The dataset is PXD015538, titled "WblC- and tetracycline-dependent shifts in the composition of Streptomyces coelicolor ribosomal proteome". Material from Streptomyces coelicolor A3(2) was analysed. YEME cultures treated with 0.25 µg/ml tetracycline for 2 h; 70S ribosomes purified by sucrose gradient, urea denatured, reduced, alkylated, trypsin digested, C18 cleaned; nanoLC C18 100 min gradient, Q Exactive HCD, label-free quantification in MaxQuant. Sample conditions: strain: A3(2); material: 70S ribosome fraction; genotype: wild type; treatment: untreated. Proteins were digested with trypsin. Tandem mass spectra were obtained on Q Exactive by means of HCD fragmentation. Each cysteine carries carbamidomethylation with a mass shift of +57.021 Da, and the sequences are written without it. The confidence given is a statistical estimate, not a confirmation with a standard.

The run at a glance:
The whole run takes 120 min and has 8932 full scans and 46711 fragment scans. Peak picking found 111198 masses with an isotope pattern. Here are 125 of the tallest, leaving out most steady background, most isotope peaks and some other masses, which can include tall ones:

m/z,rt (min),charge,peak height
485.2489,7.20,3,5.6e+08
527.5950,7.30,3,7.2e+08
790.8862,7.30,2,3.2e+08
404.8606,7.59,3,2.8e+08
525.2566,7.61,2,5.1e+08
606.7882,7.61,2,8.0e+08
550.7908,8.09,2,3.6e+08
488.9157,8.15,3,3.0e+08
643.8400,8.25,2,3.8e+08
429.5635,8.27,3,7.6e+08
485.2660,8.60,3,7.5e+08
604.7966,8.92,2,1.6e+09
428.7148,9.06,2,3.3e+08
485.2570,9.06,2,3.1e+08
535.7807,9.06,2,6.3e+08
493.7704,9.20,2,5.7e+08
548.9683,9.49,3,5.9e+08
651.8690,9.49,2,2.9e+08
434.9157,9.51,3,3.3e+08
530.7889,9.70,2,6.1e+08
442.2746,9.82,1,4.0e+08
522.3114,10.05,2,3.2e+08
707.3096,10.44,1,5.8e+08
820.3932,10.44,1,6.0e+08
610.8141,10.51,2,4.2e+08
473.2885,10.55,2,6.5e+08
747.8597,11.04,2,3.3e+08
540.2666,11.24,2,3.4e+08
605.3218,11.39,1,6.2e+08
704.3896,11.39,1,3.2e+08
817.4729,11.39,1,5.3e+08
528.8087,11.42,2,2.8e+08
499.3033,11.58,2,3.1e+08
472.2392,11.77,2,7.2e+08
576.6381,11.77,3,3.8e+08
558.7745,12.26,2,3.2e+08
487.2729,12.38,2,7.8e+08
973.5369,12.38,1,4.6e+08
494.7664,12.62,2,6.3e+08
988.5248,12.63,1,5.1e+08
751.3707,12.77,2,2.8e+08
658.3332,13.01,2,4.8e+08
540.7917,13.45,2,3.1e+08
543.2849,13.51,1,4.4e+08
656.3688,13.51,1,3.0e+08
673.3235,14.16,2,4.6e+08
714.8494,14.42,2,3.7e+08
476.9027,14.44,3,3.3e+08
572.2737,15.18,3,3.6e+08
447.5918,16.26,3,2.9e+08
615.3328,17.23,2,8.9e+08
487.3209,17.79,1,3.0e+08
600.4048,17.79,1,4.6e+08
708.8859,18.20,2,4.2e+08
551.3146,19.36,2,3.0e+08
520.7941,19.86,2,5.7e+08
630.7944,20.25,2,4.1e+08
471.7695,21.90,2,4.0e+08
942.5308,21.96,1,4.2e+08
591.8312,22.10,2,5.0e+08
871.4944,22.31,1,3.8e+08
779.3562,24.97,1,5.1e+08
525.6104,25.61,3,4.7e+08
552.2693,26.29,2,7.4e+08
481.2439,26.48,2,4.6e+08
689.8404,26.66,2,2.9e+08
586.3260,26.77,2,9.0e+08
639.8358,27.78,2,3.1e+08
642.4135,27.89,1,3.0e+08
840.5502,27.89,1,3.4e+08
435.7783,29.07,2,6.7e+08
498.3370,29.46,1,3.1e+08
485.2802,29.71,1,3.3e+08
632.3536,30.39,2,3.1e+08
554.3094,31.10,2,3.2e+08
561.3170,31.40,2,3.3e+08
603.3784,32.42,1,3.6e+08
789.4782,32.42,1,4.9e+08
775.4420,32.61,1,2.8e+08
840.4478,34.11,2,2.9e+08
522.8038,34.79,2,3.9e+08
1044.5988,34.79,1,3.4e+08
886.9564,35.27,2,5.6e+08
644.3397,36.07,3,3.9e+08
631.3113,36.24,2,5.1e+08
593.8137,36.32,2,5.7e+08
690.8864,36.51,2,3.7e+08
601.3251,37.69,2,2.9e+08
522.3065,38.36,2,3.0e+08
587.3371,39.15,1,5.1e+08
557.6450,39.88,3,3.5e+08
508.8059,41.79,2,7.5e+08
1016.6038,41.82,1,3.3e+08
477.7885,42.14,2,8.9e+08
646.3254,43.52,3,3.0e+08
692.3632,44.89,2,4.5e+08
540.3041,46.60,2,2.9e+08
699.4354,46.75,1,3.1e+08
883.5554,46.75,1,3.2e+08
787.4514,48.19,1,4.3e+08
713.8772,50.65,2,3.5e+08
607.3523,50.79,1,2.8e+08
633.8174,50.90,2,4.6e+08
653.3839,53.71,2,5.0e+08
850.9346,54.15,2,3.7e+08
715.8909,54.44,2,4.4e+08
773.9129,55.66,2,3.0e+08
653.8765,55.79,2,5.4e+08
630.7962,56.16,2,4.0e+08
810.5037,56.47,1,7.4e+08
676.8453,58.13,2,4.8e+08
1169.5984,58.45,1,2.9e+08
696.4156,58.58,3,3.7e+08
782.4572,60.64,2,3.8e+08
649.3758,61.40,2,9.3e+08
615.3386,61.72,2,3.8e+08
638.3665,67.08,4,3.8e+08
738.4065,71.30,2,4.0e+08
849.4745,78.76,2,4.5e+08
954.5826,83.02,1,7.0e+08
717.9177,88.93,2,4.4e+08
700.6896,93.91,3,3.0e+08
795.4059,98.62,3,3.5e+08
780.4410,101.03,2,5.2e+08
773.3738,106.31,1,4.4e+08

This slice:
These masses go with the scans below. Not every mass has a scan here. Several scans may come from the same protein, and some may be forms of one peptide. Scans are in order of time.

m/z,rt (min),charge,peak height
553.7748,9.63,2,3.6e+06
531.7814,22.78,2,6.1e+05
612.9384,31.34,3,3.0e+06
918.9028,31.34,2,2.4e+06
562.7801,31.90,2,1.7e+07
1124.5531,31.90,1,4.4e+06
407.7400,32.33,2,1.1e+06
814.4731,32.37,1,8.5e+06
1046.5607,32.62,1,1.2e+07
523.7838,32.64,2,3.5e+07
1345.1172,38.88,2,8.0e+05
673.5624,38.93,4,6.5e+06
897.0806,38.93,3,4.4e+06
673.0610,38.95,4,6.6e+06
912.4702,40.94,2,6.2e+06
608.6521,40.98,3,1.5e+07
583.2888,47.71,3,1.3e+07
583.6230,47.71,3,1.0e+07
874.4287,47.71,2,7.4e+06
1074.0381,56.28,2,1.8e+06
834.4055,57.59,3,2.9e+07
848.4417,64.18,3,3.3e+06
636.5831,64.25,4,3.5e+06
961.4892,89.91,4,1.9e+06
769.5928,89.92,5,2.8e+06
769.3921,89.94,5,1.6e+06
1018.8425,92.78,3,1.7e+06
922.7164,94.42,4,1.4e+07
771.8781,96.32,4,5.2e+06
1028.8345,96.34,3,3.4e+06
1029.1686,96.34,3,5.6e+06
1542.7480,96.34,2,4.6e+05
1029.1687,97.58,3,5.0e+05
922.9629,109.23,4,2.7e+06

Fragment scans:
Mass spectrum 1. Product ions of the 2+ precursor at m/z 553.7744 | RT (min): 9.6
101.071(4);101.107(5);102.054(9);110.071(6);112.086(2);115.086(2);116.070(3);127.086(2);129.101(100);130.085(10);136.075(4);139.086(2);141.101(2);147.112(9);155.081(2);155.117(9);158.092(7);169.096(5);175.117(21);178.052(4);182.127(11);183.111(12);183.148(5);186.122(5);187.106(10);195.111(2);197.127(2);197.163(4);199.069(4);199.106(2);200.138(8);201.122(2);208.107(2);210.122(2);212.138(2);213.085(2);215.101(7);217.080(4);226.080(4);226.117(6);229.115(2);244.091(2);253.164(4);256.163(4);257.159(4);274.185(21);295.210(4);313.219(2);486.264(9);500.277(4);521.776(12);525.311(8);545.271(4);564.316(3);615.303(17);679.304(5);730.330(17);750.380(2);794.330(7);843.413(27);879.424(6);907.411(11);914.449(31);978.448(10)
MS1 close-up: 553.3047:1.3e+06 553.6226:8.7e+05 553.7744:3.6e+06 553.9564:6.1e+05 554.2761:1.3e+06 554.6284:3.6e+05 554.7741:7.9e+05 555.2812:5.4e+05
Peaks accounted for: {"175.117": "y1 +R", "274.185": "y2 +V", "679.304": "y5 +EM[Oxidation]E", "794.330": "y6 +D", "907.411": "y7 +L", "978.448": "y8 +A", "200.138": "b2 +KA", "313.219": "b3 +L", "158.092": "y1-NH3", "257.159": "y2-NH3", "486.264": "y4-CH4SO", "615.303": "y5-CH4SO", "730.330": "y6-CH4SO", "843.413": "y7-CH4SO", "914.449": "y8-CH4SO", "182.127": "b2-H2O", "183.111": "b2-NH3", "295.210": "b3-H2O", "101.107": "a1", "521.776": "p-CH4SO++", "102.054": "Imm-E", "112.086": "Imm-R-NH3"}
Likeliest peptide: KALDEM[Oxidation]EVR - secure
Protein: Peptide chain release factor 2 (prfB, Q53915)

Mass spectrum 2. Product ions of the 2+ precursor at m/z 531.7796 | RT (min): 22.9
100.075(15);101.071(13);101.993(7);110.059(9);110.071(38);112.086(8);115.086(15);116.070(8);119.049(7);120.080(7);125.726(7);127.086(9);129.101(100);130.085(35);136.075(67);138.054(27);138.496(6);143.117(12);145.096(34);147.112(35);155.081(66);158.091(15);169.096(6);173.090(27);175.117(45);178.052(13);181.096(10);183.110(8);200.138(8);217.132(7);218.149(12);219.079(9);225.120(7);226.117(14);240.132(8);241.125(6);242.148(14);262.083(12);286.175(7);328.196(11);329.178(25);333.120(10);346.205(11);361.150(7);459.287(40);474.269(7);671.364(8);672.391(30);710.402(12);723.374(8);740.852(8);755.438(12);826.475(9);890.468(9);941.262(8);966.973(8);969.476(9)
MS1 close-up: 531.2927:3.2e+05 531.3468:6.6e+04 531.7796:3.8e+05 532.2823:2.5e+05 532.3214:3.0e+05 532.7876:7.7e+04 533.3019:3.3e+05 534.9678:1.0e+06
Peaks accounted for: {"147.112": "y1 +K", "218.149": "y2 +A", "346.205": "y3 +Q", "459.287": "y4 +L", "672.391": "y6 +NV", "890.468": "y8 +AM[Oxidation]", "173.090": "b2 +AT", "129.101": "y1-H2O", "130.085": "y1-NH3", "200.138": "y2-H2O", "328.196": "y3-H2O", "329.178": "y3-NH3", "755.438": "y7-CH4SO", "826.475": "y8-CH4SO", "155.081": "b2-H2O", "226.117": "b3-H2O", "145.096": "a2", "333.120": "AM[Oxidation]N internal", "361.150": "M[Oxidation]NV internal", "101.071": "Imm-Q"}
Likeliest peptide: ATAM[Oxidation]NVLQAK - secure
Protein: Peptide chain release factor 2 (prfB, Q53915)

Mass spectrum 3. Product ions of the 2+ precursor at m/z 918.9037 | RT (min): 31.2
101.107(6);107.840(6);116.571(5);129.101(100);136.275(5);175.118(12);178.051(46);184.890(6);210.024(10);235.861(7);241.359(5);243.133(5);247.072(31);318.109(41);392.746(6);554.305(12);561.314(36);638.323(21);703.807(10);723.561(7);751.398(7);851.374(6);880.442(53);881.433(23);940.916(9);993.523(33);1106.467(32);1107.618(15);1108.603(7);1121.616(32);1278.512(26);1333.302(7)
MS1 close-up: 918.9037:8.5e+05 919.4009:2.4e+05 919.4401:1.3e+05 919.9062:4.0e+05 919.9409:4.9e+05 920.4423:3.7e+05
Peaks accounted for: {"175.118": "y1 +R", "1106.467": "y10", "1278.512": "y12 +GD", "703.807": "y13++ +K", "247.072": "b2 +MD", "318.109": "b3 +A", "101.107": "Imm-K"}
Likeliest peptide: MDALKGDGGNSWGNQMR - probable
Protein: Peptide chain release factor 2 (prfB, Q53915)

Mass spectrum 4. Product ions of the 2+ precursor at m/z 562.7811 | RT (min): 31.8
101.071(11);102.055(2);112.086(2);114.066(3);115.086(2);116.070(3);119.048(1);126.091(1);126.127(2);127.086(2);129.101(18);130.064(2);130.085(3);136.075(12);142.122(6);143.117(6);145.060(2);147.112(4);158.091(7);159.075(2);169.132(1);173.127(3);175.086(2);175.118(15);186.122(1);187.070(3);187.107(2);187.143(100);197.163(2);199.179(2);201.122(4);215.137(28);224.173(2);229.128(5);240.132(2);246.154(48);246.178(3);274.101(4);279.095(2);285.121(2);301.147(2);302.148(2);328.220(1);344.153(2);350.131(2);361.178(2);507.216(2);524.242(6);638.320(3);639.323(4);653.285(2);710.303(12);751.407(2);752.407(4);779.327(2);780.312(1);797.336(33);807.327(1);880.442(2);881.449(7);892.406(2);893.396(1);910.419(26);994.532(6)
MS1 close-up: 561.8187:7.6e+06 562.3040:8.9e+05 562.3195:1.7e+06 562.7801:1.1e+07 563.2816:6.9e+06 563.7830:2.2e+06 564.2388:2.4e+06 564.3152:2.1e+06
Peaks accounted for: {"175.118": "y1 +R", "246.154": "y2 +A", "361.178": "y3 +D", "524.242": "y4 +Y", "653.285": "y5 +E", "710.303": "y6 +G", "797.336": "y7 +S", "910.419": "y8 +L", "215.137": "b2 +TL", "328.220": "b3 +L", "158.091": "y1-NH3", "229.128": "y2-NH3", "344.153": "y3-NH3", "507.216": "y4-NH3", "779.327": "y7-H2O", "780.312": "y7-NH3", "892.406": "y8-H2O", "893.396": "y8-NH3", "187.143": "a2", "145.060": "SG internal", "159.075": "GE-CO internal", "173.127": "LS-CO internal", "187.070": "GE internal", "201.122": "LS internal", "274.101": "SGE internal", "279.095": "YD internal", "350.131": "GEY internal", "102.055": "Imm-E", "112.086": "Imm-R-NH3", "136.075": "Imm-Y"}
Likeliest peptide: TLLSGEYDAR - secure
Protein: Peptide chain release factor 2 (prfB, Q53915)

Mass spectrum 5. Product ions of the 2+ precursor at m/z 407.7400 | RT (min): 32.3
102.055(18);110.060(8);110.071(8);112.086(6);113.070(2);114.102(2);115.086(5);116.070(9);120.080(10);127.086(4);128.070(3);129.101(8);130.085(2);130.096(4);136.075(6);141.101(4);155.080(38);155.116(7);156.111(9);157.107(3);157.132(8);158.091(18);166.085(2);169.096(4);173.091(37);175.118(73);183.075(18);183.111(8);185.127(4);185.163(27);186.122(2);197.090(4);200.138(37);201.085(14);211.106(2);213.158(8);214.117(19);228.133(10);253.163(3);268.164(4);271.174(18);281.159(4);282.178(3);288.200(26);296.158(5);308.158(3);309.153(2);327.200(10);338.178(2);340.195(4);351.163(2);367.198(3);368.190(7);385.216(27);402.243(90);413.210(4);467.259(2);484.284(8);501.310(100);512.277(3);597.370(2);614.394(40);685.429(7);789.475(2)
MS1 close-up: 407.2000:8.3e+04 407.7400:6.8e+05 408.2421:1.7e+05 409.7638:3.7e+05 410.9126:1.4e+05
Peaks accounted for: {"175.118": "y1 +R", "288.200": "y2 +I", "402.243": "y3 +N", "501.310": "y4 +V", "614.394": "y5 +L", "685.429": "y6 +A", "201.085": "b2 +EA", "157.107": "y1-H2O", "158.091": "y1-NH3", "271.174": "y2-NH3", "385.216": "y3-NH3", "484.284": "y4-NH3", "597.370": "y5-NH3", "183.075": "b2-H2O", "296.158": "b3-H2O", "102.055": "a1", "173.091": "a2", "157.132": "AL-CO internal", "185.127": "AL internal", "185.163": "LV-CO internal", "186.122": "VN-CO internal", "200.138": "NI-CO internal", "213.158": "LV internal", "214.117": "VN internal", "228.133": "NI internal", "327.200": "LVN internal", "112.086": "Imm-R-NH3"}
Likeliest peptide: EALVNIR - secure
Protein: Peptide chain release factor 2 (prfB, Q53915)

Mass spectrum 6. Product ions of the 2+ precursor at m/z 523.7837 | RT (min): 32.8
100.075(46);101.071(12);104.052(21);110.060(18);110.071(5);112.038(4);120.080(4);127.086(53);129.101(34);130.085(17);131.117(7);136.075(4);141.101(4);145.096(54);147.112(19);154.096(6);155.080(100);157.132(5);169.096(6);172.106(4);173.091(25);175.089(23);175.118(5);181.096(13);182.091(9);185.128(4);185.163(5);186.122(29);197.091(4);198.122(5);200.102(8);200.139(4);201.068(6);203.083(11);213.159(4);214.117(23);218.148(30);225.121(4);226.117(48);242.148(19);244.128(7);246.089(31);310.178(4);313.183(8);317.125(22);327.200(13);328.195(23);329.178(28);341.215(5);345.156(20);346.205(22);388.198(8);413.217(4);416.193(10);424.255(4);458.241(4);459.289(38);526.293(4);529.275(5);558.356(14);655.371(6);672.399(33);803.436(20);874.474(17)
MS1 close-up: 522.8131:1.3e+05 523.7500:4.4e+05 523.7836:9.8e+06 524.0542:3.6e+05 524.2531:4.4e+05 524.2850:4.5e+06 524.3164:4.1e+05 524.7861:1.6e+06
Relative to scan 2, the neutral mass is about 15.99 Da lighter. The peaks in common include scan 2's b2, y1, y2, y3, y4 and y6. Shifted by that mass: scan 2's y8 to 874.474.
Peaks accounted for: {"147.112": "y1 +K", "218.148": "y2 +A", "346.205": "y3 +Q", "459.289": "y4 +L", "558.356": "y5 +V", "672.399": "y6 +N", "803.436": "y7 +M", "874.474": "y8 +A", "173.091": "b2 +AT", "244.128": "b3 +A", "129.101": "y1-H2O", "130.085": "y1-NH3", "200.139": "y2-H2O", "328.195": "y3-H2O", "329.178": "y3-NH3", "655.371": "y6-NH3", "155.080": "b2-H2O", "226.117": "b3-H2O", "145.096": "a2", "172.106": "QA-CO internal", "175.089": "AM-CO internal", "185.163": "VL-CO internal", "186.122": "NV-CO internal", "200.102": "QA internal", "203.083": "AM internal", "213.159": "VL internal", "214.117": "NV internal", "242.148": "LQ internal", "246.089": "MN internal", "313.183": "LQA internal", "317.125": "AMN internal", "327.200": "NVL internal", "341.215": "VLQ internal", "345.156": "MNV internal", "416.193": "AMNV internal", "458.241": "MNVL internal", "101.071": "Imm-Q", "104.052": "Imm-M"}
Likeliest peptide: ATAMNVLQAK - secure
Protein: Peptide chain release factor 2 (prfB, Q53915)

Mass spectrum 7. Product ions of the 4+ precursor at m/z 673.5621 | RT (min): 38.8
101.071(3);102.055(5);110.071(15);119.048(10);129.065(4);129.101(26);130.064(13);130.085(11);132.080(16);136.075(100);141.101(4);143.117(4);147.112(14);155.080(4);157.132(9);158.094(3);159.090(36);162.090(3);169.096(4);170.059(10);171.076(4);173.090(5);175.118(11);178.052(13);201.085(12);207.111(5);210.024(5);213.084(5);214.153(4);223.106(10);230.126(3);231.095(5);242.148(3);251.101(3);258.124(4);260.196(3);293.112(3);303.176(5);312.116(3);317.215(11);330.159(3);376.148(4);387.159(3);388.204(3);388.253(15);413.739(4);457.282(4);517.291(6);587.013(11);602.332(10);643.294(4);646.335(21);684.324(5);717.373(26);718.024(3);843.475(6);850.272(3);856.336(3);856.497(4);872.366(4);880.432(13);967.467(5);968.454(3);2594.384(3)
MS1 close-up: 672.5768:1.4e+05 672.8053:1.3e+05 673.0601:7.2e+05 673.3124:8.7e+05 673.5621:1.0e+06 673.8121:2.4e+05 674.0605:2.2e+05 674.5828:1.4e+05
Peaks accounted for: {"147.112": "y1 +K", "260.196": "y2 +I", "317.215": "y3 +G", "388.253": "y4 +A", "517.291": "y5 +E", "646.335": "y6 +E", "717.373": "y7 +A", "880.432": "y8 +Y", "967.467": "y9 +S", "258.124": "b2 +WA", "387.159": "b3 +E", "872.366": "b7", "129.101": "y1-H2O", "130.085": "y1-NH3", "230.126": "a2", "129.065": "AG internal", "173.090": "AE-CO internal", "201.085": "AE internal", "213.084": "TE-H2O internal", "223.106": "SY-CO internal", "231.095": "TE internal", "242.148": "AGI internal", "251.101": "SY internal", "293.112": "YE internal", "101.071": "Imm-Q", "102.055": "Imm-E", "110.071": "Imm-H", "136.075": "Imm-Y", "159.090": "Imm-W"}
Likeliest peptide: WAEQHGYKTEVYETSYAEEAGIK isolated at M+2 - secure
Protein: Peptide chain release factor 2 (prfB, Q53915)

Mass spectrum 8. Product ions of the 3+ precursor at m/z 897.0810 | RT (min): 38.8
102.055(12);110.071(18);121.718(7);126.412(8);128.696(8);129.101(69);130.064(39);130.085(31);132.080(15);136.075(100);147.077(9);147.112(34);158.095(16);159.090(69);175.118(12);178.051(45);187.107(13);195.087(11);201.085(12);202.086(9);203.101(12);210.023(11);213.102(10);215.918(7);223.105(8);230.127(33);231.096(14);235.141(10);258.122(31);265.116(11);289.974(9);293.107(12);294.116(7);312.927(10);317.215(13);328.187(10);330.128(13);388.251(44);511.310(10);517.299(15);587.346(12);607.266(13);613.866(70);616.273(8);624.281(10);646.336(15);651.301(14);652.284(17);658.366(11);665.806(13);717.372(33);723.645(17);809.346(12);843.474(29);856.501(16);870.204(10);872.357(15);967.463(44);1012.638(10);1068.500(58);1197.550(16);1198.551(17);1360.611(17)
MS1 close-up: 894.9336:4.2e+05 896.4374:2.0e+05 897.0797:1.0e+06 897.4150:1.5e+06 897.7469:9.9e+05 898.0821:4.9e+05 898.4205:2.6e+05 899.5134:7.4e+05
Peaks accounted for: {"147.112": "y1 +K", "317.215": "y3 +GI", "388.251": "y4 +A", "517.299": "y5 +E", "646.336": "y6 +E", "717.372": "y7 +A", "967.463": "y9 +SY", "1068.500": "y10 +T", "1197.550": "y11 +E", "1360.611": "y12 +Y", "258.122": "b2 +WA", "652.284": "b5 +EQH", "872.357": "b7 +GY", "129.101": "y1-H2O", "130.085": "y1-NH3", "607.266": "b10-NH3++", "230.127": "a2", "624.281": "a5", "195.087": "HG internal", "201.085": "AE internal", "203.101": "TE-CO internal", "231.096": "TE internal", "330.128": "AEE internal", "102.055": "Imm-E", "110.071": "Imm-H", "136.075": "Imm-Y", "159.090": "Imm-W", "1198.551": "y11 isotope"}
Likeliest peptide: WAEQHGYKTEVYETSYAEEAGIK - secure
Protein: Peptide chain release factor 2 (prfB, Q53915)

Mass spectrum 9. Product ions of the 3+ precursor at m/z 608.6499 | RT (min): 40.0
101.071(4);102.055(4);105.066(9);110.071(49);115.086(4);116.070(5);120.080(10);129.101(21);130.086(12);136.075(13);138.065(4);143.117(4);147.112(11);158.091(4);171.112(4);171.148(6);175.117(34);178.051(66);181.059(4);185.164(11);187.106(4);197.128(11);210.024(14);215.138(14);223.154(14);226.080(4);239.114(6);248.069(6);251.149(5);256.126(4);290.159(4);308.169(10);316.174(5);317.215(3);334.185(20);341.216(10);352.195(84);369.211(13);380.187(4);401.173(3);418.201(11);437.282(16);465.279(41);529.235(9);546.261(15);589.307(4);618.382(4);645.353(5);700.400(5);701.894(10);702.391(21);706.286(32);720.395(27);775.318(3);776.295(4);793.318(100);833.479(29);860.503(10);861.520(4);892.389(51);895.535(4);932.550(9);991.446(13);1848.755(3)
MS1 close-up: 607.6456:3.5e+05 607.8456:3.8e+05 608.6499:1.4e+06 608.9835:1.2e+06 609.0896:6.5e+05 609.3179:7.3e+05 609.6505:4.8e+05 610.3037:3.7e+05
Peaks accounted for: {"175.117": "y1 +R", "418.201": "y3 +NE", "546.261": "y4 +Q", "706.286": "y5 +C", "793.318": "y6 +S", "892.389": "y7 +V", "991.446": "y8 +V", "215.138": "b2 +LT", "352.195": "b3 +H", "465.279": "b4 +I", "720.395": "b7 +PTG", "833.479": "b8 +I", "932.550": "b9 +V", "158.091": "y1-NH3", "401.173": "y3-NH3", "529.235": "y4-NH3", "775.318": "y6-H2O", "776.295": "y6-NH3", "197.128": "b2-H2O", "334.185": "b3-H2O", "702.391": "b7-H2O", "437.282": "a4", "143.117": "GI-CO internal", "171.112": "GI internal", "187.106": "VS internal", "223.154": "HI-CO internal", "239.114": "TH internal", "248.069": "SC internal", "251.149": "HI internal", "256.126": "PTG internal", "369.211": "IPTG internal", "101.071": "Imm-Q", "102.055": "Imm-E", "110.071": "Imm-H"}
Likeliest peptide: LTHIPTGIVVSCQNER - secure
Protein: Peptide chain release factor 2 (prfB, Q53915)

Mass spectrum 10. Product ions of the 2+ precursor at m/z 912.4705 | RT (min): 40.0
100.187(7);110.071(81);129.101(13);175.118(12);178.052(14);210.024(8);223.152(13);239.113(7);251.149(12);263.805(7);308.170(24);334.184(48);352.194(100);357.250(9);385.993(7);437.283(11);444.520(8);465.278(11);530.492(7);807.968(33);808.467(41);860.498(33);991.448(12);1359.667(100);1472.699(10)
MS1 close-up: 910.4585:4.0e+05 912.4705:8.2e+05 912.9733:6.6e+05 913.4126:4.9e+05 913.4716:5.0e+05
The same neutral mass as scan 9, in a different charge state and at about the same time. Recurring here: that scan's b3, b4, y1 and y8.
Peaks accounted for: {"175.118": "y1 +R", "991.448": "y8", "1359.667": "y12", "352.194": "b3 +LTH", "465.278": "b4 +I", "334.184": "b3-H2O", "437.283": "a4", "223.152": "HI-CO internal", "239.113": "TH internal", "251.149": "HI internal", "110.071": "Imm-H"}
Likeliest peptide: LTHIPTGIVVSCQNER - probable
Protein: Peptide chain release factor 2 (prfB, Q53915)

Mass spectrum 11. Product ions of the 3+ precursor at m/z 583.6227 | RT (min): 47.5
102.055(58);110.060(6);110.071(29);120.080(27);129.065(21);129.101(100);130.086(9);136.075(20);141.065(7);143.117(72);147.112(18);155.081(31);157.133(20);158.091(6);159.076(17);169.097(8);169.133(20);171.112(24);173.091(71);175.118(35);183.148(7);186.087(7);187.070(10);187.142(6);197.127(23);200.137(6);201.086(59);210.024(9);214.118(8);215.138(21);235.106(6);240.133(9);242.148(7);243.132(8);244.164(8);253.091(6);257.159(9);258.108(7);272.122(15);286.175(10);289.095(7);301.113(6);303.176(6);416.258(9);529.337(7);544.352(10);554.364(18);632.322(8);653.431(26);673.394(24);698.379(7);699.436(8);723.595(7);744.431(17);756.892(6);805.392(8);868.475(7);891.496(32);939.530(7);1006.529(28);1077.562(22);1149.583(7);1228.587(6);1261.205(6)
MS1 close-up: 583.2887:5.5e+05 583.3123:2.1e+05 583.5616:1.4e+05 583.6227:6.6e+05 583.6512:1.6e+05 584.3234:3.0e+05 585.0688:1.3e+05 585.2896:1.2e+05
Peaks accounted for: {"175.118": "y1 +R", "303.176": "y2 +Q", "416.258": "y3 +L", "544.352": "y4 +K", "673.394": "y5 +E", "744.431": "y6 +A", "891.496": "y7 +F", "1006.529": "y8 +D", "1077.562": "y9 +A", "632.322": "y11++ +DA", "201.086": "b2 +AE", "272.122": "b3 +A", "158.091": "y1-NH3", "173.091": "a2", "186.087": "AGG internal", "214.118": "GGV internal", "258.108": "EAG internal", "102.055": "Imm-E", "120.080": "Imm-F"}
Likeliest peptide: AEAGGVDAADFAEKLQR isolated at M+1 - secure
Protein: Peptide chain release factor 2 (prfB, Q53915)

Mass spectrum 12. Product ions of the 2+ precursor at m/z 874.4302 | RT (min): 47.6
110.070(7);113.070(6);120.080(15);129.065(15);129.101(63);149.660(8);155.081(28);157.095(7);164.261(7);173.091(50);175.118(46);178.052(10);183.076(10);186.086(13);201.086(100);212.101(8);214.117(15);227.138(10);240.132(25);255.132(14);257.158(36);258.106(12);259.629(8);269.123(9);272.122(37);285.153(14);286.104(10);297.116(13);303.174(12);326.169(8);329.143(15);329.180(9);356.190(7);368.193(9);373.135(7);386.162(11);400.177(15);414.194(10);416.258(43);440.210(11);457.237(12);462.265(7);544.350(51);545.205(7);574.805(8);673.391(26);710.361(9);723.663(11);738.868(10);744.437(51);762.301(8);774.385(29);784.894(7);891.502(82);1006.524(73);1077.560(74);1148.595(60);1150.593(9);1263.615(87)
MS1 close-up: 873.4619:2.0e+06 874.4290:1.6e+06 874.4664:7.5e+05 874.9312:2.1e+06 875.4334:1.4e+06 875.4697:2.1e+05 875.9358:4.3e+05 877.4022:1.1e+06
Peaks accounted for: {"175.118": "y1 +R", "303.174": "y2 +Q", "416.258": "y3 +L", "544.350": "y4 +K", "673.391": "y5 +E", "744.437": "y6 +A", "891.502": "y7 +F", "1006.524": "y8 +D", "1077.560": "y9 +A", "1148.595": "y10 +A", "574.805": "y10++", "1263.615": "y11 +D", "710.361": "y13++ +GV", "738.868": "y14++ +G", "774.385": "y15++ +A", "201.086": "b2 +AE", "272.122": "b3 +A", "329.143": "b4 +G", "386.162": "b5 +G", "183.076": "b2-H2O", "173.091": "a2", "129.065": "AG internal", "129.101": "GV-CO internal", "157.095": "GV internal", "186.086": "AGG internal", "214.117": "GGV internal", "258.106": "EAG internal", "285.153": "AGGV internal", "329.180": "AEK internal", "373.135": "DAAD internal", "120.080": "Imm-F"}
Likeliest peptide: AEAGGVDAADFAEKLQR - secure
Protein: Peptide chain release factor 2 (prfB, Q53915)

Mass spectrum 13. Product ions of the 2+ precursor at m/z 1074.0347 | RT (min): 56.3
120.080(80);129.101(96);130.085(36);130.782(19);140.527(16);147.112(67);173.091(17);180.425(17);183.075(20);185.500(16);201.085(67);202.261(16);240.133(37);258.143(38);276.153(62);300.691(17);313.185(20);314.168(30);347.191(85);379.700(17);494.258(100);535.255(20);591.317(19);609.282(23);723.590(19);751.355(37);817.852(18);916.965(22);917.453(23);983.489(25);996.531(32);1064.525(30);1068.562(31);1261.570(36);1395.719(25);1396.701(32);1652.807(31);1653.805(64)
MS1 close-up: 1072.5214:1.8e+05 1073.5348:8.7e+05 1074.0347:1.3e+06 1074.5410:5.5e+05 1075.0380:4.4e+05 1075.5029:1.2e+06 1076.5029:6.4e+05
Peaks accounted for: {"147.112": "y1 +K", "276.153": "y2 +E", "347.191": "y3 +A", "494.258": "y4 +F", "609.282": "y5 +D", "751.355": "y7 +AA", "916.965": "y18++", "201.085": "b2 +EA", "314.168": "b3 +L", "996.531": "b9", "591.317": "b12++ +AGG", "1395.719": "b14 +VD", "1652.807": "b17 +AAD", "129.101": "y1-H2O", "130.085": "y1-NH3", "258.143": "y2-H2O", "1261.570": "y13-H2O", "183.075": "b2-H2O", "173.091": "a2", "1064.525": "p-H2O++", "120.080": "Imm-F", "1653.805": "b17 isotope"}
Likeliest peptide: EALVNIRAEAGGVDAADFAEK isolated at M+1 - probable or EALVN[Deamidated]IRAEAGGVDAADFAEK - outside chance
Protein: Peptide chain release factor 2 (prfB, Q53915)

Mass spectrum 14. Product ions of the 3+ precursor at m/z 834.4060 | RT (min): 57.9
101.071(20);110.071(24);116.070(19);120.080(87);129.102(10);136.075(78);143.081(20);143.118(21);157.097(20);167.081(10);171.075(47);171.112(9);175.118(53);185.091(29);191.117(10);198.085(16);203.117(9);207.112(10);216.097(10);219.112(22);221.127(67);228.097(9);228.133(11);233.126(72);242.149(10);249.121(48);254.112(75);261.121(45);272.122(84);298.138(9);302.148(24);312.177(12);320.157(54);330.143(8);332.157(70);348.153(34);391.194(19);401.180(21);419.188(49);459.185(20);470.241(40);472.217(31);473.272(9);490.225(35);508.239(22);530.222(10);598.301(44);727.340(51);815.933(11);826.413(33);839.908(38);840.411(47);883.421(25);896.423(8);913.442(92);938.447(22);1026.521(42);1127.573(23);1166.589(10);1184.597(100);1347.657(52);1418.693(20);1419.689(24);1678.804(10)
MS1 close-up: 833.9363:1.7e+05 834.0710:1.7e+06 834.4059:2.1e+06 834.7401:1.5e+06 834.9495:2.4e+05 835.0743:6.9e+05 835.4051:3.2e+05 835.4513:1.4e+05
Peaks accounted for: {"175.118": "y1 +R", "312.177": "y2 +H", "207.112": "y3++ +T", "470.241": "y4 +G", "598.301": "y5 +Q", "727.340": "y6 +E", "826.413": "y7 +V", "913.442": "y8 +S", "1026.521": "y9 +L", "1127.573": "y10 +T", "1184.597": "y11 +G", "1347.657": "y12 +Y", "1418.693": "y13 +A", "1678.804": "y15 +PY", "839.908": "y15++", "883.421": "y16++ +S", "508.239": "b5", "896.423": "y8-NH3", "1166.589": "y11-H2O", "938.447": "y17-H2O++", "171.075": "b2-H2O", "272.122": "b3-H2O", "419.188": "b4-H2O", "490.225": "b5-H2O", "143.118": "AV-CO internal", "157.097": "SP-CO internal", "167.081": "SP-H2O internal", "171.112": "AV internal", "185.091": "SP internal", "191.117": "FA-CO internal", "198.085": "QS-H2O internal", "216.097": "QS internal", "219.112": "FA internal", "221.127": "TF-CO internal", "228.133": "VQ internal", "233.126": "PY-CO internal", "249.121": "TF internal", "261.121": "PY internal", "302.148": "TFA-H2O internal", "320.157": "TFA internal", "330.143": "SPY-H2O internal", "332.157": "PYA internal", "348.153": "SPY internal", "101.071": "Imm-Q", "110.071": "Imm-H", "120.080": "Imm-F", "136.075": "Imm-Y", "840.411": "y15++ isotope", "1419.689": "y13 isotope"}
Likeliest peptide: STTFAVQSPYAYGTLSVEQGTHR isolated at M+1 - secure
Protein: Peptide chain release factor 2 (prfB, Q53915)

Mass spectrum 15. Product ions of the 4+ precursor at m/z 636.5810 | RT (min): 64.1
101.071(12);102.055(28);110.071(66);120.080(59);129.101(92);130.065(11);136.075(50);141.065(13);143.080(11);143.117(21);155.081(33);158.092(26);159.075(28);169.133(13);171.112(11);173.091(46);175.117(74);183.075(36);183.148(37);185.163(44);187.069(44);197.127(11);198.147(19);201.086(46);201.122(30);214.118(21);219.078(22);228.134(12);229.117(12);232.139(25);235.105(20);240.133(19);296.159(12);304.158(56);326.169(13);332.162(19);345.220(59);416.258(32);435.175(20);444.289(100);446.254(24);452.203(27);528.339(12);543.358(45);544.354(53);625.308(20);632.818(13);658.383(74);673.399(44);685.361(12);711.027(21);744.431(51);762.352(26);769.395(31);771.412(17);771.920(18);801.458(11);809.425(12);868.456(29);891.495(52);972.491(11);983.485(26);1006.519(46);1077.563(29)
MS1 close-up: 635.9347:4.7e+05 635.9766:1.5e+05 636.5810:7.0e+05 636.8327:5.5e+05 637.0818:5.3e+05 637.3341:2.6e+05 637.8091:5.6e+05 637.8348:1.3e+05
Against scan 12, the neutral mass is about 795.45 Da heavier. The peaks in common include scan 12's y1, y3, y4, y5, y6, y7, y8 and y9.
Peaks accounted for: {"175.117": "y1 +R", "416.258": "y3 +LQ", "544.354": "y4 +K", "673.399": "y5 +E", "744.431": "y6 +A", "891.495": "y7 +F", "446.254": "y7++", "1006.519": "y8 +D", "1077.563": "y9 +A", "711.027": "y20+++", "201.086": "b2 +EA", "769.395": "b16++", "158.092": "y1-NH3", "183.075": "b2-H2O", "296.159": "b3-H2O", "102.055": "a1", "173.091": "a2", "214.118": "GGV internal", "101.071": "Imm-Q", "120.080": "Imm-F"}
Likeliest peptide: EALVNIRAEAGGVDAADFAEKLQR - probable
Protein: Peptide chain release factor 2 (prfB, Q53915)

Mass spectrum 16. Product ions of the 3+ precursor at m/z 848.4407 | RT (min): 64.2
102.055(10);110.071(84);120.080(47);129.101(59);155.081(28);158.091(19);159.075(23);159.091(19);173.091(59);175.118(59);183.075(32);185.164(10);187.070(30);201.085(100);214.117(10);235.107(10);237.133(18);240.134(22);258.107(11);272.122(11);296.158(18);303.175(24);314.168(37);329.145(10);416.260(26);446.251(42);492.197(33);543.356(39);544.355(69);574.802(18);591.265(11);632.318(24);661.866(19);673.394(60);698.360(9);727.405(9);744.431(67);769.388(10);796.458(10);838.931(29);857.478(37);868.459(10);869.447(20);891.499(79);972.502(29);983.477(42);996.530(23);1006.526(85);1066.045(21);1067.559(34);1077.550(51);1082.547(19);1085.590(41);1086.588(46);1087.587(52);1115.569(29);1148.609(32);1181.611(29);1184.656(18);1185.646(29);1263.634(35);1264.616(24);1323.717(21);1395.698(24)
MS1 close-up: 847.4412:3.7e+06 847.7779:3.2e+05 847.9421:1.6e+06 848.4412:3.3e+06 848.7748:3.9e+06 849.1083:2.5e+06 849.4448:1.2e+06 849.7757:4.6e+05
Same neutral mass as scan 15, in a different charge state and at about the same time. Shared peaks include that scan's y3, y4, y5, y6, y7, y7++, y8 and y9.
Peaks accounted for: {"175.118": "y1 +R", "303.175": "y2 +Q", "416.260": "y3 +L", "544.355": "y4 +K", "673.394": "y5 +E", "744.431": "y6 +A", "891.499": "y7 +F", "446.251": "y7++", "1006.526": "y8 +D", "1077.550": "y9 +A", "1148.609": "y10 +A", "574.802": "y10++", "1263.634": "y11 +D", "632.318": "y11++", "1066.045": "y20++", "1115.569": "y21++ +V", "201.085": "b2 +EA", "314.168": "b3 +L", "796.458": "b7", "996.530": "b9 +AE", "1067.559": "b10 +A", "1181.611": "b12 +GG", "1395.698": "b14 +VD", "698.360": "b14++", "769.388": "b16++ +AA", "158.091": "y1-NH3", "727.405": "y6-NH3", "183.075": "b2-H2O", "296.158": "b3-H2O", "102.055": "a1", "173.091": "a2", "159.075": "DA-CO internal", "187.070": "DA internal", "214.117": "VN internal", "258.107": "EAG internal", "272.122": "AEA internal", "329.145": "AEAG internal", "120.080": "Imm-F"}
Likeliest peptide: EALVNIRAEAGGVDAADFAEKLQR - secure
Protein: Peptide chain release factor 2 (prfB, Q53915)

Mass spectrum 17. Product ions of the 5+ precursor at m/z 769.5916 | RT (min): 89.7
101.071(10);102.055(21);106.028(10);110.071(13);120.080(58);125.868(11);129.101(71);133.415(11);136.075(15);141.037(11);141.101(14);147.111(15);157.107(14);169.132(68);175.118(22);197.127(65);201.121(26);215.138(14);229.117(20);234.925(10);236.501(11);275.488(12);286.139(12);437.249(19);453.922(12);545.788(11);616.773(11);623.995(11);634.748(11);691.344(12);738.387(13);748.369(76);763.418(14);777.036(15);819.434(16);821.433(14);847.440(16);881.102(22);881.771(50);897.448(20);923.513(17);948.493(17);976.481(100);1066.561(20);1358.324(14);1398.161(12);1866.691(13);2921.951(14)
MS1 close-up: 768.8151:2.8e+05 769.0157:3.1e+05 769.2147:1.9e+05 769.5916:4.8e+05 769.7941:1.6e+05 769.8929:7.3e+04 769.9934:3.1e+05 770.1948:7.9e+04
Peaks accounted for: {"175.118": "y1 +R", "437.249": "y3 +VY", "881.102": "y22+++", "691.344": "b6", "748.369": "b7 +G", "847.440": "b8 +V", "976.481": "b9 +E", "157.107": "y1-H2O", "286.139": "GVE internal", "101.071": "Imm-Q", "102.055": "Imm-E", "110.071": "Imm-H", "120.080": "Imm-F", "136.075": "Imm-Y"}
Likeliest peptide: RQTSFAGVEILPVVEQTDHIEIDESELRVDVYR isolated at M+1 - uncertain or RQTSFAGVEILPVVEQ[Deamidated]TDHIEIDESELRVDVYR - outside chance
Protein: Peptide chain release factor 2 (prfB, Q53915), if the peptide is right

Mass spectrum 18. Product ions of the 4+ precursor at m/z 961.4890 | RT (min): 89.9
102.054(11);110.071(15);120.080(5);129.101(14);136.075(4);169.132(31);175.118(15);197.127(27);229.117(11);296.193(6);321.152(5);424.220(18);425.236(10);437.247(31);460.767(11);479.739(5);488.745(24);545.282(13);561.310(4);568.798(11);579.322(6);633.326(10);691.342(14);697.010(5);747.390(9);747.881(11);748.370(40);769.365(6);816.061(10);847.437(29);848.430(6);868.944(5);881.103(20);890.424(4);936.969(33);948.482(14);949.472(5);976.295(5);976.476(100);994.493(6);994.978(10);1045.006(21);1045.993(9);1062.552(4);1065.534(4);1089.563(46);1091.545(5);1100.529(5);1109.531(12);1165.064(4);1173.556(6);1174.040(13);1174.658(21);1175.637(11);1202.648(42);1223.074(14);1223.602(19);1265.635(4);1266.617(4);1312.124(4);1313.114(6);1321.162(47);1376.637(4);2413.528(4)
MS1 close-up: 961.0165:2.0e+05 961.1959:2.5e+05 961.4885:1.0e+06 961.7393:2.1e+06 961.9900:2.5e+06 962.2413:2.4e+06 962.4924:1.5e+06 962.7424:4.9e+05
Peaks accounted for: {"175.118": "y1 +R", "437.247": "y3 +VY", "460.767": "y7++", "568.798": "y9++ +SE", "1265.635": "y10 +E", "633.326": "y10++", "747.390": "y12++ +ID", "936.969": "y15++ +HIE", "994.493": "y16++ +D", "1045.006": "y17++ +T", "697.010": "y17+++", "1173.556": "y19++ +EQ", "1223.074": "y20++ +V", "1321.162": "y22++ +PV", "881.103": "y22+++", "691.342": "b6", "748.370": "b7 +G", "847.437": "b8 +V", "424.220": "b8++", "976.476": "b9 +E", "488.745": "b9++", "1089.563": "b10 +I", "545.282": "b10++", "1202.648": "b11 +L", "1223.602": "b32+++", "321.152": "y2-NH3", "1100.529": "y18-NH3++", "1165.064": "y19-NH3++", "1312.124": "y22-H2O++", "479.739": "b9-H2O++", "948.482": "a9", "169.132": "PV-CO internal", "197.127": "PV internal", "229.117": "VE internal", "296.193": "PVV internal", "425.236": "PVVE internal", "102.054": "Imm-E", "110.071": "Imm-H", "120.080": "Imm-F", "136.075": "Imm-Y"}
Likeliest peptide: RQTSFAGVEILPVVEQTDHIEIDESELRVDVYR - secure
Protein: Peptide chain release factor 2 (prfB, Q53915)

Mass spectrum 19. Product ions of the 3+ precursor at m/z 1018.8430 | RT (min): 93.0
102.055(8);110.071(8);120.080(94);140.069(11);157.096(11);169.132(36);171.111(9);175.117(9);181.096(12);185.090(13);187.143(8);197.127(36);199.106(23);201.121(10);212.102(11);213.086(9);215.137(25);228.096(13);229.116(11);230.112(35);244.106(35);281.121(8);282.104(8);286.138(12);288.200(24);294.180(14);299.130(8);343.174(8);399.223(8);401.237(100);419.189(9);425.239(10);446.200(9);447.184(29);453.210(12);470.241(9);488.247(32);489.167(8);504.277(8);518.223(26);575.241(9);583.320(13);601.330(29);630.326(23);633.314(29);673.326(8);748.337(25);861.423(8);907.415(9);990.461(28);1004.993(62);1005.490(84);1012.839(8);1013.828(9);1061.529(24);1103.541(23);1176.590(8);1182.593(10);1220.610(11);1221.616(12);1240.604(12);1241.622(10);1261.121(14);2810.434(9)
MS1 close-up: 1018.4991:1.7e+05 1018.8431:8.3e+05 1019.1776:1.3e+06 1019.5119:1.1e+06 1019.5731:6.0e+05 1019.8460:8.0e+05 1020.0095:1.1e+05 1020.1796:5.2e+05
Peaks accounted for: {"175.117": "y1 +R", "288.200": "y2 +L", "504.277": "y4 +SE", "633.314": "y5 +E", "748.337": "y6 +D", "861.423": "y7 +I", "990.461": "y8 +E", "1103.541": "y9 +I", "1240.604": "y10 +H", "1004.993": "y17++", "1061.529": "y18++ +L", "1182.593": "y20++ +EI", "230.112": "b2 +QT", "399.223": "y3-H2O", "212.102": "b2-H2O", "213.086": "b2-NH3", "299.130": "b3-H2O", "446.200": "b4-H2O", "447.184": "b4-NH3", "518.223": "b5-NH3", "575.241": "b6-NH3", "673.326": "b7-H2O", "1012.839": "p-H2O+++", "157.096": "GV internal", "169.132": "PV-CO internal", "197.127": "PV internal", "201.121": "VE-CO internal", "229.116": "VE internal", "286.138": "GVE internal", "102.055": "Imm-E", "110.071": "Imm-H", "120.080": "Imm-F", "1005.490": "y17++ isotope"}
Likeliest peptide: QTSFAGVEILPVVEQTDHIEIDESELR - secure
Protein: Peptide chain release factor 2 (prfB, Q53915)

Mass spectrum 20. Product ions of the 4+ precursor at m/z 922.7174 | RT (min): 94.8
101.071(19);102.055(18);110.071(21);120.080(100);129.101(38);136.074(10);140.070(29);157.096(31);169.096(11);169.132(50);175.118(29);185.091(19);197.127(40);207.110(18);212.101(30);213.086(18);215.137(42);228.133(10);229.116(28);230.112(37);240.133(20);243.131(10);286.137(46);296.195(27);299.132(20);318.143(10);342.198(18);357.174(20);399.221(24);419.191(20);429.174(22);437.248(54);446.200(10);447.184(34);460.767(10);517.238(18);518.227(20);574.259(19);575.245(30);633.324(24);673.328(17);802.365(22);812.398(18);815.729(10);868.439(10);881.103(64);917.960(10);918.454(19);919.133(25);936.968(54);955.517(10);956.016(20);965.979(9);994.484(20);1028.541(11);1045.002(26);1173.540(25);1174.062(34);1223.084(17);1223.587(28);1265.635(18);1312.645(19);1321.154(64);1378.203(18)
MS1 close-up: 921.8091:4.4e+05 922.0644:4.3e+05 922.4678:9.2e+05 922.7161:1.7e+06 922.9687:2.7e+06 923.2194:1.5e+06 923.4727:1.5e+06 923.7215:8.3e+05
Peaks accounted for: {"175.118": "y1 +R", "437.248": "y3 +VY", "460.767": "y7++", "1265.635": "y10 +ESE", "633.324": "y10++", "868.439": "y14++", "936.968": "y15++ +H", "994.484": "y16++ +D", "1045.002": "y17++ +T", "1223.084": "y20++ +VEQ", "815.729": "y20+++", "1321.154": "y22++ +PV", "881.103": "y22+++", "230.112": "b2 +QT", "1312.645": "y22-NH3++", "212.101": "b2-H2O", "213.086": "b2-NH3", "299.132": "b3-H2O", "446.200": "b4-H2O", "447.184": "b4-NH3", "517.238": "b5-H2O", "574.259": "b6-H2O", "575.245": "b6-NH3", "673.328": "b7-H2O", "802.365": "b8-H2O", "1028.541": "b10-H2O", "101.071": "a1", "917.960": "p-H2O++++", "129.101": "GV-CO internal", "157.096": "GV internal", "169.132": "PV-CO internal", "197.127": "PV internal", "215.137": "EI-CO internal", "228.133": "AGV internal", "229.116": "VE internal", "243.131": "EI internal", "286.137": "GVE internal", "296.195": "PVV internal", "342.198": "VEI internal", "357.174": "VEQ internal", "399.221": "GVEI internal", "102.055": "Imm-E", "110.071": "Imm-H", "120.080": "Imm-F", "136.074": "Imm-Y", "1223.587": "y20++ isotope"}
Likeliest peptide: QTSFAGVEILPVVEQTDHIEIDESELRVDVYR isolated at M+1 - probable
Protein: Peptide chain release factor 2 (prfB, Q53915)

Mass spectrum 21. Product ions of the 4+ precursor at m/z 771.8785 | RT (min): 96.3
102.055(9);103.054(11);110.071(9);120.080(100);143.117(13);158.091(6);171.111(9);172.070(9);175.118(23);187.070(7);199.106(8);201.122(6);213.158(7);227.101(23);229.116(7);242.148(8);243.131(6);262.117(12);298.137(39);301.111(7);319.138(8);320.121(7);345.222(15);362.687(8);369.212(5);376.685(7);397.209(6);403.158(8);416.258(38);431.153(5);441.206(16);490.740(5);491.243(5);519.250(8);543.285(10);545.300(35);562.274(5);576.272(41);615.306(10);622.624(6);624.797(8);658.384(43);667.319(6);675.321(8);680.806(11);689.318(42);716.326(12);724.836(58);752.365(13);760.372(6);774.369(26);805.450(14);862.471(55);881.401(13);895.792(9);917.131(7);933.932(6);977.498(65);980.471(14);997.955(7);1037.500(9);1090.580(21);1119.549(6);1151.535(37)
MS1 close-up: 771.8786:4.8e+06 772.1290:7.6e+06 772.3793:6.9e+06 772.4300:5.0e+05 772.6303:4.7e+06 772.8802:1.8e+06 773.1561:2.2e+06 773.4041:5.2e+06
Peaks accounted for: {"175.118": "y1 +R", "345.222": "y3 +GI", "416.258": "y4 +A", "545.300": "y5 +E", "658.384": "y6 +L", "805.450": "y7 +F", "862.471": "y8 +G", "977.498": "y9 +D", "1090.580": "y10 +I", "229.116": "b2 +DL", "615.306": "b5 +RTE", "752.365": "b6 +H", "376.685": "b6++", "881.401": "b7 +E", "441.206": "b7++", "980.471": "b8 +V", "490.740": "b8++", "1037.500": "b9 +G", "519.250": "b9++", "1151.535": "b10 +N", "576.272": "b10++", "624.797": "b11++ +P", "689.318": "b12++ +E", "724.836": "b13++ +A", "774.369": "b14++ +V", "622.624": "b17+++ +FNG", "997.955": "b18++ +E", "158.091": "y1-NH3", "760.372": "y14-H2O++", "680.806": "b12-NH3++", "716.326": "b13-NH3++", "201.122": "a2", "143.117": "AV-CO internal", "171.111": "AV internal", "172.070": "GN internal", "187.070": "GE internal", "199.106": "PE-CO internal", "227.101": "PE internal", "242.148": "AGI internal", "243.131": "EI internal", "262.117": "FN internal", "298.137": "PEA internal", "301.111": "NGE internal", "319.138": "FNG internal", "320.121": "DGF internal", "102.055": "Imm-E", "110.071": "Imm-H", "120.080": "Imm-F", "491.243": "b8++ isotope"}
Likeliest peptide: DLRTEHEVGNPEAVFNGEIDGFLEAGIR - secure
Protein: Peptide chain release factor 2 (prfB, Q53915)

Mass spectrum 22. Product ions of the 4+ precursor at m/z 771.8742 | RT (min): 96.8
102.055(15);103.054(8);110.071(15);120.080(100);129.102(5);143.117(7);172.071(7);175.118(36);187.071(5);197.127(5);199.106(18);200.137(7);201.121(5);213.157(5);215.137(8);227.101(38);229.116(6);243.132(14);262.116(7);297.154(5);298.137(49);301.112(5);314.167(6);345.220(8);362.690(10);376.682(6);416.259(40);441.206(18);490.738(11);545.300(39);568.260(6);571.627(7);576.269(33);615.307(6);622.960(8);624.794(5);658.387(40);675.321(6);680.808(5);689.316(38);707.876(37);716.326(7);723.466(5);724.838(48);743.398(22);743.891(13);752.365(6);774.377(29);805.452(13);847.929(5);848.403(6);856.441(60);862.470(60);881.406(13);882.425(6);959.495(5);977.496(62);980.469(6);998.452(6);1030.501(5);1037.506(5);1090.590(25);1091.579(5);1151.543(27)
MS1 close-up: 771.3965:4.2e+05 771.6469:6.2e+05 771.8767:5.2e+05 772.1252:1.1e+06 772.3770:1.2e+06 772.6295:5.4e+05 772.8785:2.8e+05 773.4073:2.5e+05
The same precursor as scan 21. Recurring here: that scan's y3, y4, y5, y6, y7, y8, y9 and y10.
Peaks accounted for: {"175.118": "y1 +R", "345.220": "y3 +GI", "416.259": "y4 +A", "545.300": "y5 +E", "658.387": "y6 +L", "805.452": "y7 +F", "862.470": "y8 +G", "977.496": "y9 +D", "1090.590": "y10 +I", "229.116": "b2 +DL", "615.307": "b5 +RTE", "752.365": "b6 +H", "376.682": "b6++", "881.406": "b7 +E", "441.206": "b7++", "980.469": "b8 +V", "490.738": "b8++", "1037.506": "b9 +G", "1151.543": "b10 +N", "576.269": "b10++", "624.794": "b11++ +P", "689.316": "b12++ +E", "724.838": "b13++ +A", "774.377": "b14++ +V", "959.495": "y9-H2O", "680.808": "b12-NH3++", "716.326": "b13-NH3++", "201.121": "a2", "172.071": "GN internal", "187.071": "GE internal", "199.106": "PE-CO internal", "215.137": "EI-CO internal", "227.101": "PE internal", "243.132": "EI internal", "262.116": "FN internal", "298.137": "PEA internal", "301.112": "NGE internal", "314.167": "LEA internal", "102.055": "Imm-E", "110.071": "Imm-H", "120.080": "Imm-F"}
Likeliest peptide: DLRTEHEVGNPEAVFNGEIDGFLEAGIR - secure
Protein: Peptide chain release factor 2 (prfB, Q53915)

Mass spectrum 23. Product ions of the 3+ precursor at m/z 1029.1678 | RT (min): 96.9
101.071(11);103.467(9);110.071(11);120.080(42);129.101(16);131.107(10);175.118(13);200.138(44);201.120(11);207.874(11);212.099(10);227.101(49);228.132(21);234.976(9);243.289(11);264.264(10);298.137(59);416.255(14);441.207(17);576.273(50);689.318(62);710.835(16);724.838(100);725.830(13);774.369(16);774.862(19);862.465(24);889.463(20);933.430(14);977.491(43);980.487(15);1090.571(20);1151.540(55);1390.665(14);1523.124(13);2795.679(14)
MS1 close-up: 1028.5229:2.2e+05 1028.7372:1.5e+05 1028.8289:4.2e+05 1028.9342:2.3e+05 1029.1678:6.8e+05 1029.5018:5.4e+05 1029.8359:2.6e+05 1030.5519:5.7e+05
Peaks accounted for: {"175.118": "y1 +R", "416.255": "y4 +AGI", "862.465": "y8", "977.491": "y9 +D", "1090.571": "y10 +I", "441.207": "b7++", "980.487": "b8 +V", "1151.540": "b10 +GN", "576.273": "b10++", "689.318": "b12++ +PE", "724.838": "b13++ +A", "774.369": "b14++ +V", "933.430": "b17++ +FNG", "1390.665": "b26-NH3++", "201.120": "a2", "227.101": "PE internal", "298.137": "PEA internal", "110.071": "Imm-H", "120.080": "Imm-F"}
Likeliest peptide: DLRTEHEVGNPEAVFNGEIDGFLEAGIR isolated at M+1 - probable
Protein: Peptide chain release factor 2 (prfB, Q53915)

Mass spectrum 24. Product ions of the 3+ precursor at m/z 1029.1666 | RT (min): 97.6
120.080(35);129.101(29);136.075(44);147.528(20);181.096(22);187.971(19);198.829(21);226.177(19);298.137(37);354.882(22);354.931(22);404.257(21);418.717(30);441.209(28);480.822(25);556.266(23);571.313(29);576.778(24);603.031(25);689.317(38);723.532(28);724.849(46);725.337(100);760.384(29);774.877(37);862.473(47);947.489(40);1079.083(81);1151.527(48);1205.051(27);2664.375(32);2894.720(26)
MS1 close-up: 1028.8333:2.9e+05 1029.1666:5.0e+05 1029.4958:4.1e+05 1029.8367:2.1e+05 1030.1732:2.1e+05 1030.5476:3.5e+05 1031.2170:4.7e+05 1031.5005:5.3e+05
Peaks accounted for: {"862.473": "y8", "441.209": "b7++", "1151.527": "b10 +VGN", "689.317": "b12++ +PE", "724.849": "b13++ +A", "760.384": "y14-H2O++", "1205.051": "b22-H2O++", "298.137": "PEA internal", "120.080": "Imm-F"}
Likeliest peptide: DLRTEHEVGNPEAVFNGEIDGFLEAGIR isolated at M+1 - uncertain or DLRTEHEVGNPEAVFN[Deamidated]GEIDGFLEAGIR - outside chance
Protein: Peptide chain release factor 2 (prfB, Q53915), if the peptide is right

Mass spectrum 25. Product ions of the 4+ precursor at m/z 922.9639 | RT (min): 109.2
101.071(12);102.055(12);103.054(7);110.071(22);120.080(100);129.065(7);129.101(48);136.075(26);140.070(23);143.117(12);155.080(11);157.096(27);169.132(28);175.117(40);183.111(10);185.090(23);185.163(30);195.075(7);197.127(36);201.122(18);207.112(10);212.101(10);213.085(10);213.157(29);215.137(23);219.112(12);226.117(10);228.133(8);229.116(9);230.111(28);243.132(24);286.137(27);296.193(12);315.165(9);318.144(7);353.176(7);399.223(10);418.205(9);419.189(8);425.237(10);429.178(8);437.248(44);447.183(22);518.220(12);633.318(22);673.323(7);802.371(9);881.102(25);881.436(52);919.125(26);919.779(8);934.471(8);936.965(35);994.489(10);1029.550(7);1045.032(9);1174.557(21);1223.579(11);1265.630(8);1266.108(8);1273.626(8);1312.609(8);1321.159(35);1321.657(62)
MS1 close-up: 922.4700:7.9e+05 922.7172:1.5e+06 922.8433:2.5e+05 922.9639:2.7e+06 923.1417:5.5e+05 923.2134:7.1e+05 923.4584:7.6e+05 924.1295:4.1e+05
Peaks accounted for: {"175.117": "y1 +R", "437.248": "y3 +VY", "1265.630": "y10", "633.318": "y10++", "936.965": "y15++", "994.489": "y16++ +D", "1045.032": "y17++ +T", "1321.159": "y22++", "881.102": "y22+++", "230.111": "b2 +QT", "1312.609": "y22-NH3++", "212.101": "b2-H2O", "213.085": "b2-NH3", "447.183": "b4-NH3", "518.220": "b5-NH3", "673.323": "b7-H2O", "802.371": "b8-H2O", "101.071": "a1", "228.133": "AGV internal", "286.137": "GVE internal", "296.193": "PVV internal", "399.223": "GVEI internal", "425.237": "PVVE internal", "102.055": "Imm-E", "110.071": "Imm-H", "120.080": "Imm-F", "136.075": "Imm-Y", "881.436": "y22+++ isotope", "1321.657": "y22++ isotope"}
Likeliest peptide: QTSFAGVEILPVVEQTDHIEIDESELRVDVYR isolated at M+2 - favoured or QTSFAGVEILPVVEQ[Deamidated]TDHIEIDESELRVDVYR isolated at M+1 - outside chance
Protein: Peptide chain release factor 2 (prfB, Q53915)

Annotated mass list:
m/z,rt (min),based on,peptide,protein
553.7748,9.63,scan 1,KALDEM[Oxidation]EVR,prfB
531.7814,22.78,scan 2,ATAM[Oxidation]NVLQAK,prfB
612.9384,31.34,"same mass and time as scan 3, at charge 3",MDALKGDGGNSWGNQMR,prfB
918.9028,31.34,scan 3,MDALKGDGGNSWGNQMR,prfB
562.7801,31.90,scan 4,TLLSGEYDAR,prfB
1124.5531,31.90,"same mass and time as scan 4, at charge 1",TLLSGEYDAR,prfB
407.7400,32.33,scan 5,EALVNIR,prfB
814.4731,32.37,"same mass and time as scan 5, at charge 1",EALVNIR,prfB
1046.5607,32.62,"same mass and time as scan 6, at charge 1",ATAMNVLQAK,prfB
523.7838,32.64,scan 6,ATAMNVLQAK,prfB
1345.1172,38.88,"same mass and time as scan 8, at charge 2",WAEQHGYKTEVYETSYAEEAGIK,prfB
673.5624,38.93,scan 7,WAEQHGYKTEVYETSYAEEAGIK isolated at M+2,prfB
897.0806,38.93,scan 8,WAEQHGYKTEVYETSYAEEAGIK,prfB
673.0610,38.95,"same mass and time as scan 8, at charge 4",WAEQHGYKTEVYETSYAEEAGIK,prfB
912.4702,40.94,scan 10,LTHIPTGIVVSCQNER,prfB
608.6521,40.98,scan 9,LTHIPTGIVVSCQNER,prfB
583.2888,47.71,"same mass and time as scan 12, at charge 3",AEAGGVDAADFAEKLQR,prfB
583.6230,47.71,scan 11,AEAGGVDAADFAEKLQR isolated at M+1,prfB
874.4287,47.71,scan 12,AEAGGVDAADFAEKLQR,prfB
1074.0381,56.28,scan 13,EALVNIRAEAGGVDAADFAEK isolated at M+1,prfB
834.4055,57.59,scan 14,STTFAVQSPYAYGTLSVEQGTHR isolated at M+1,prfB
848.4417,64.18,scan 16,EALVNIRAEAGGVDAADFAEKLQR,prfB
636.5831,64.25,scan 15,EALVNIRAEAGGVDAADFAEKLQR,prfB
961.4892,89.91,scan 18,RQTSFAGVEILPVVEQTDHIEIDESELRVDVYR,prfB
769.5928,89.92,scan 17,RQTSFAGVEILPVVEQTDHIEIDESELRVDVYR isolated at M+1 (uncertain),"prfB, if the peptide is right"
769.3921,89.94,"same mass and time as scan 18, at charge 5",RQTSFAGVEILPVVEQTDHIEIDESELRVDVYR,prfB
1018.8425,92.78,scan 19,QTSFAGVEILPVVEQTDHIEIDESELR,prfB
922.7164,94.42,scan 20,QTSFAGVEILPVVEQTDHIEIDESELRVDVYR isolated at M+1,prfB
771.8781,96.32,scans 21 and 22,DLRTEHEVGNPEAVFNGEIDGFLEAGIR,prfB
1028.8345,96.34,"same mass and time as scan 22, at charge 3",DLRTEHEVGNPEAVFNGEIDGFLEAGIR,prfB
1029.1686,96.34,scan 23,DLRTEHEVGNPEAVFNGEIDGFLEAGIR isolated at M+1,prfB
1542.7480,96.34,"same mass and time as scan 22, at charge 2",DLRTEHEVGNPEAVFNGEIDGFLEAGIR,prfB
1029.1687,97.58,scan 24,DLRTEHEVGNPEAVFNGEIDGFLEAGIR isolated at M+1 (uncertain),"prfB, if the peptide is right"
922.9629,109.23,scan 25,QTSFAGVEILPVVEQTDHIEIDESELRVDVYR isolated at M+2 (uncertain),prfB

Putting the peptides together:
- Scans 1, 2, 3, 4, 5, 6, 7, 8, 9, 10, 11, 12, 13, 14, 15, 16, 18, 19, 20, 21, 22, 23 and 25: 15 peptides of Peptide chain release factor 2 (prfB, Q53915). These scans cover residues 107-149, 154-199, 212-244, 262-277, 284-293, 306-322 and 334-361 of its 368 residues. Scans 17 and 24 may belong here too.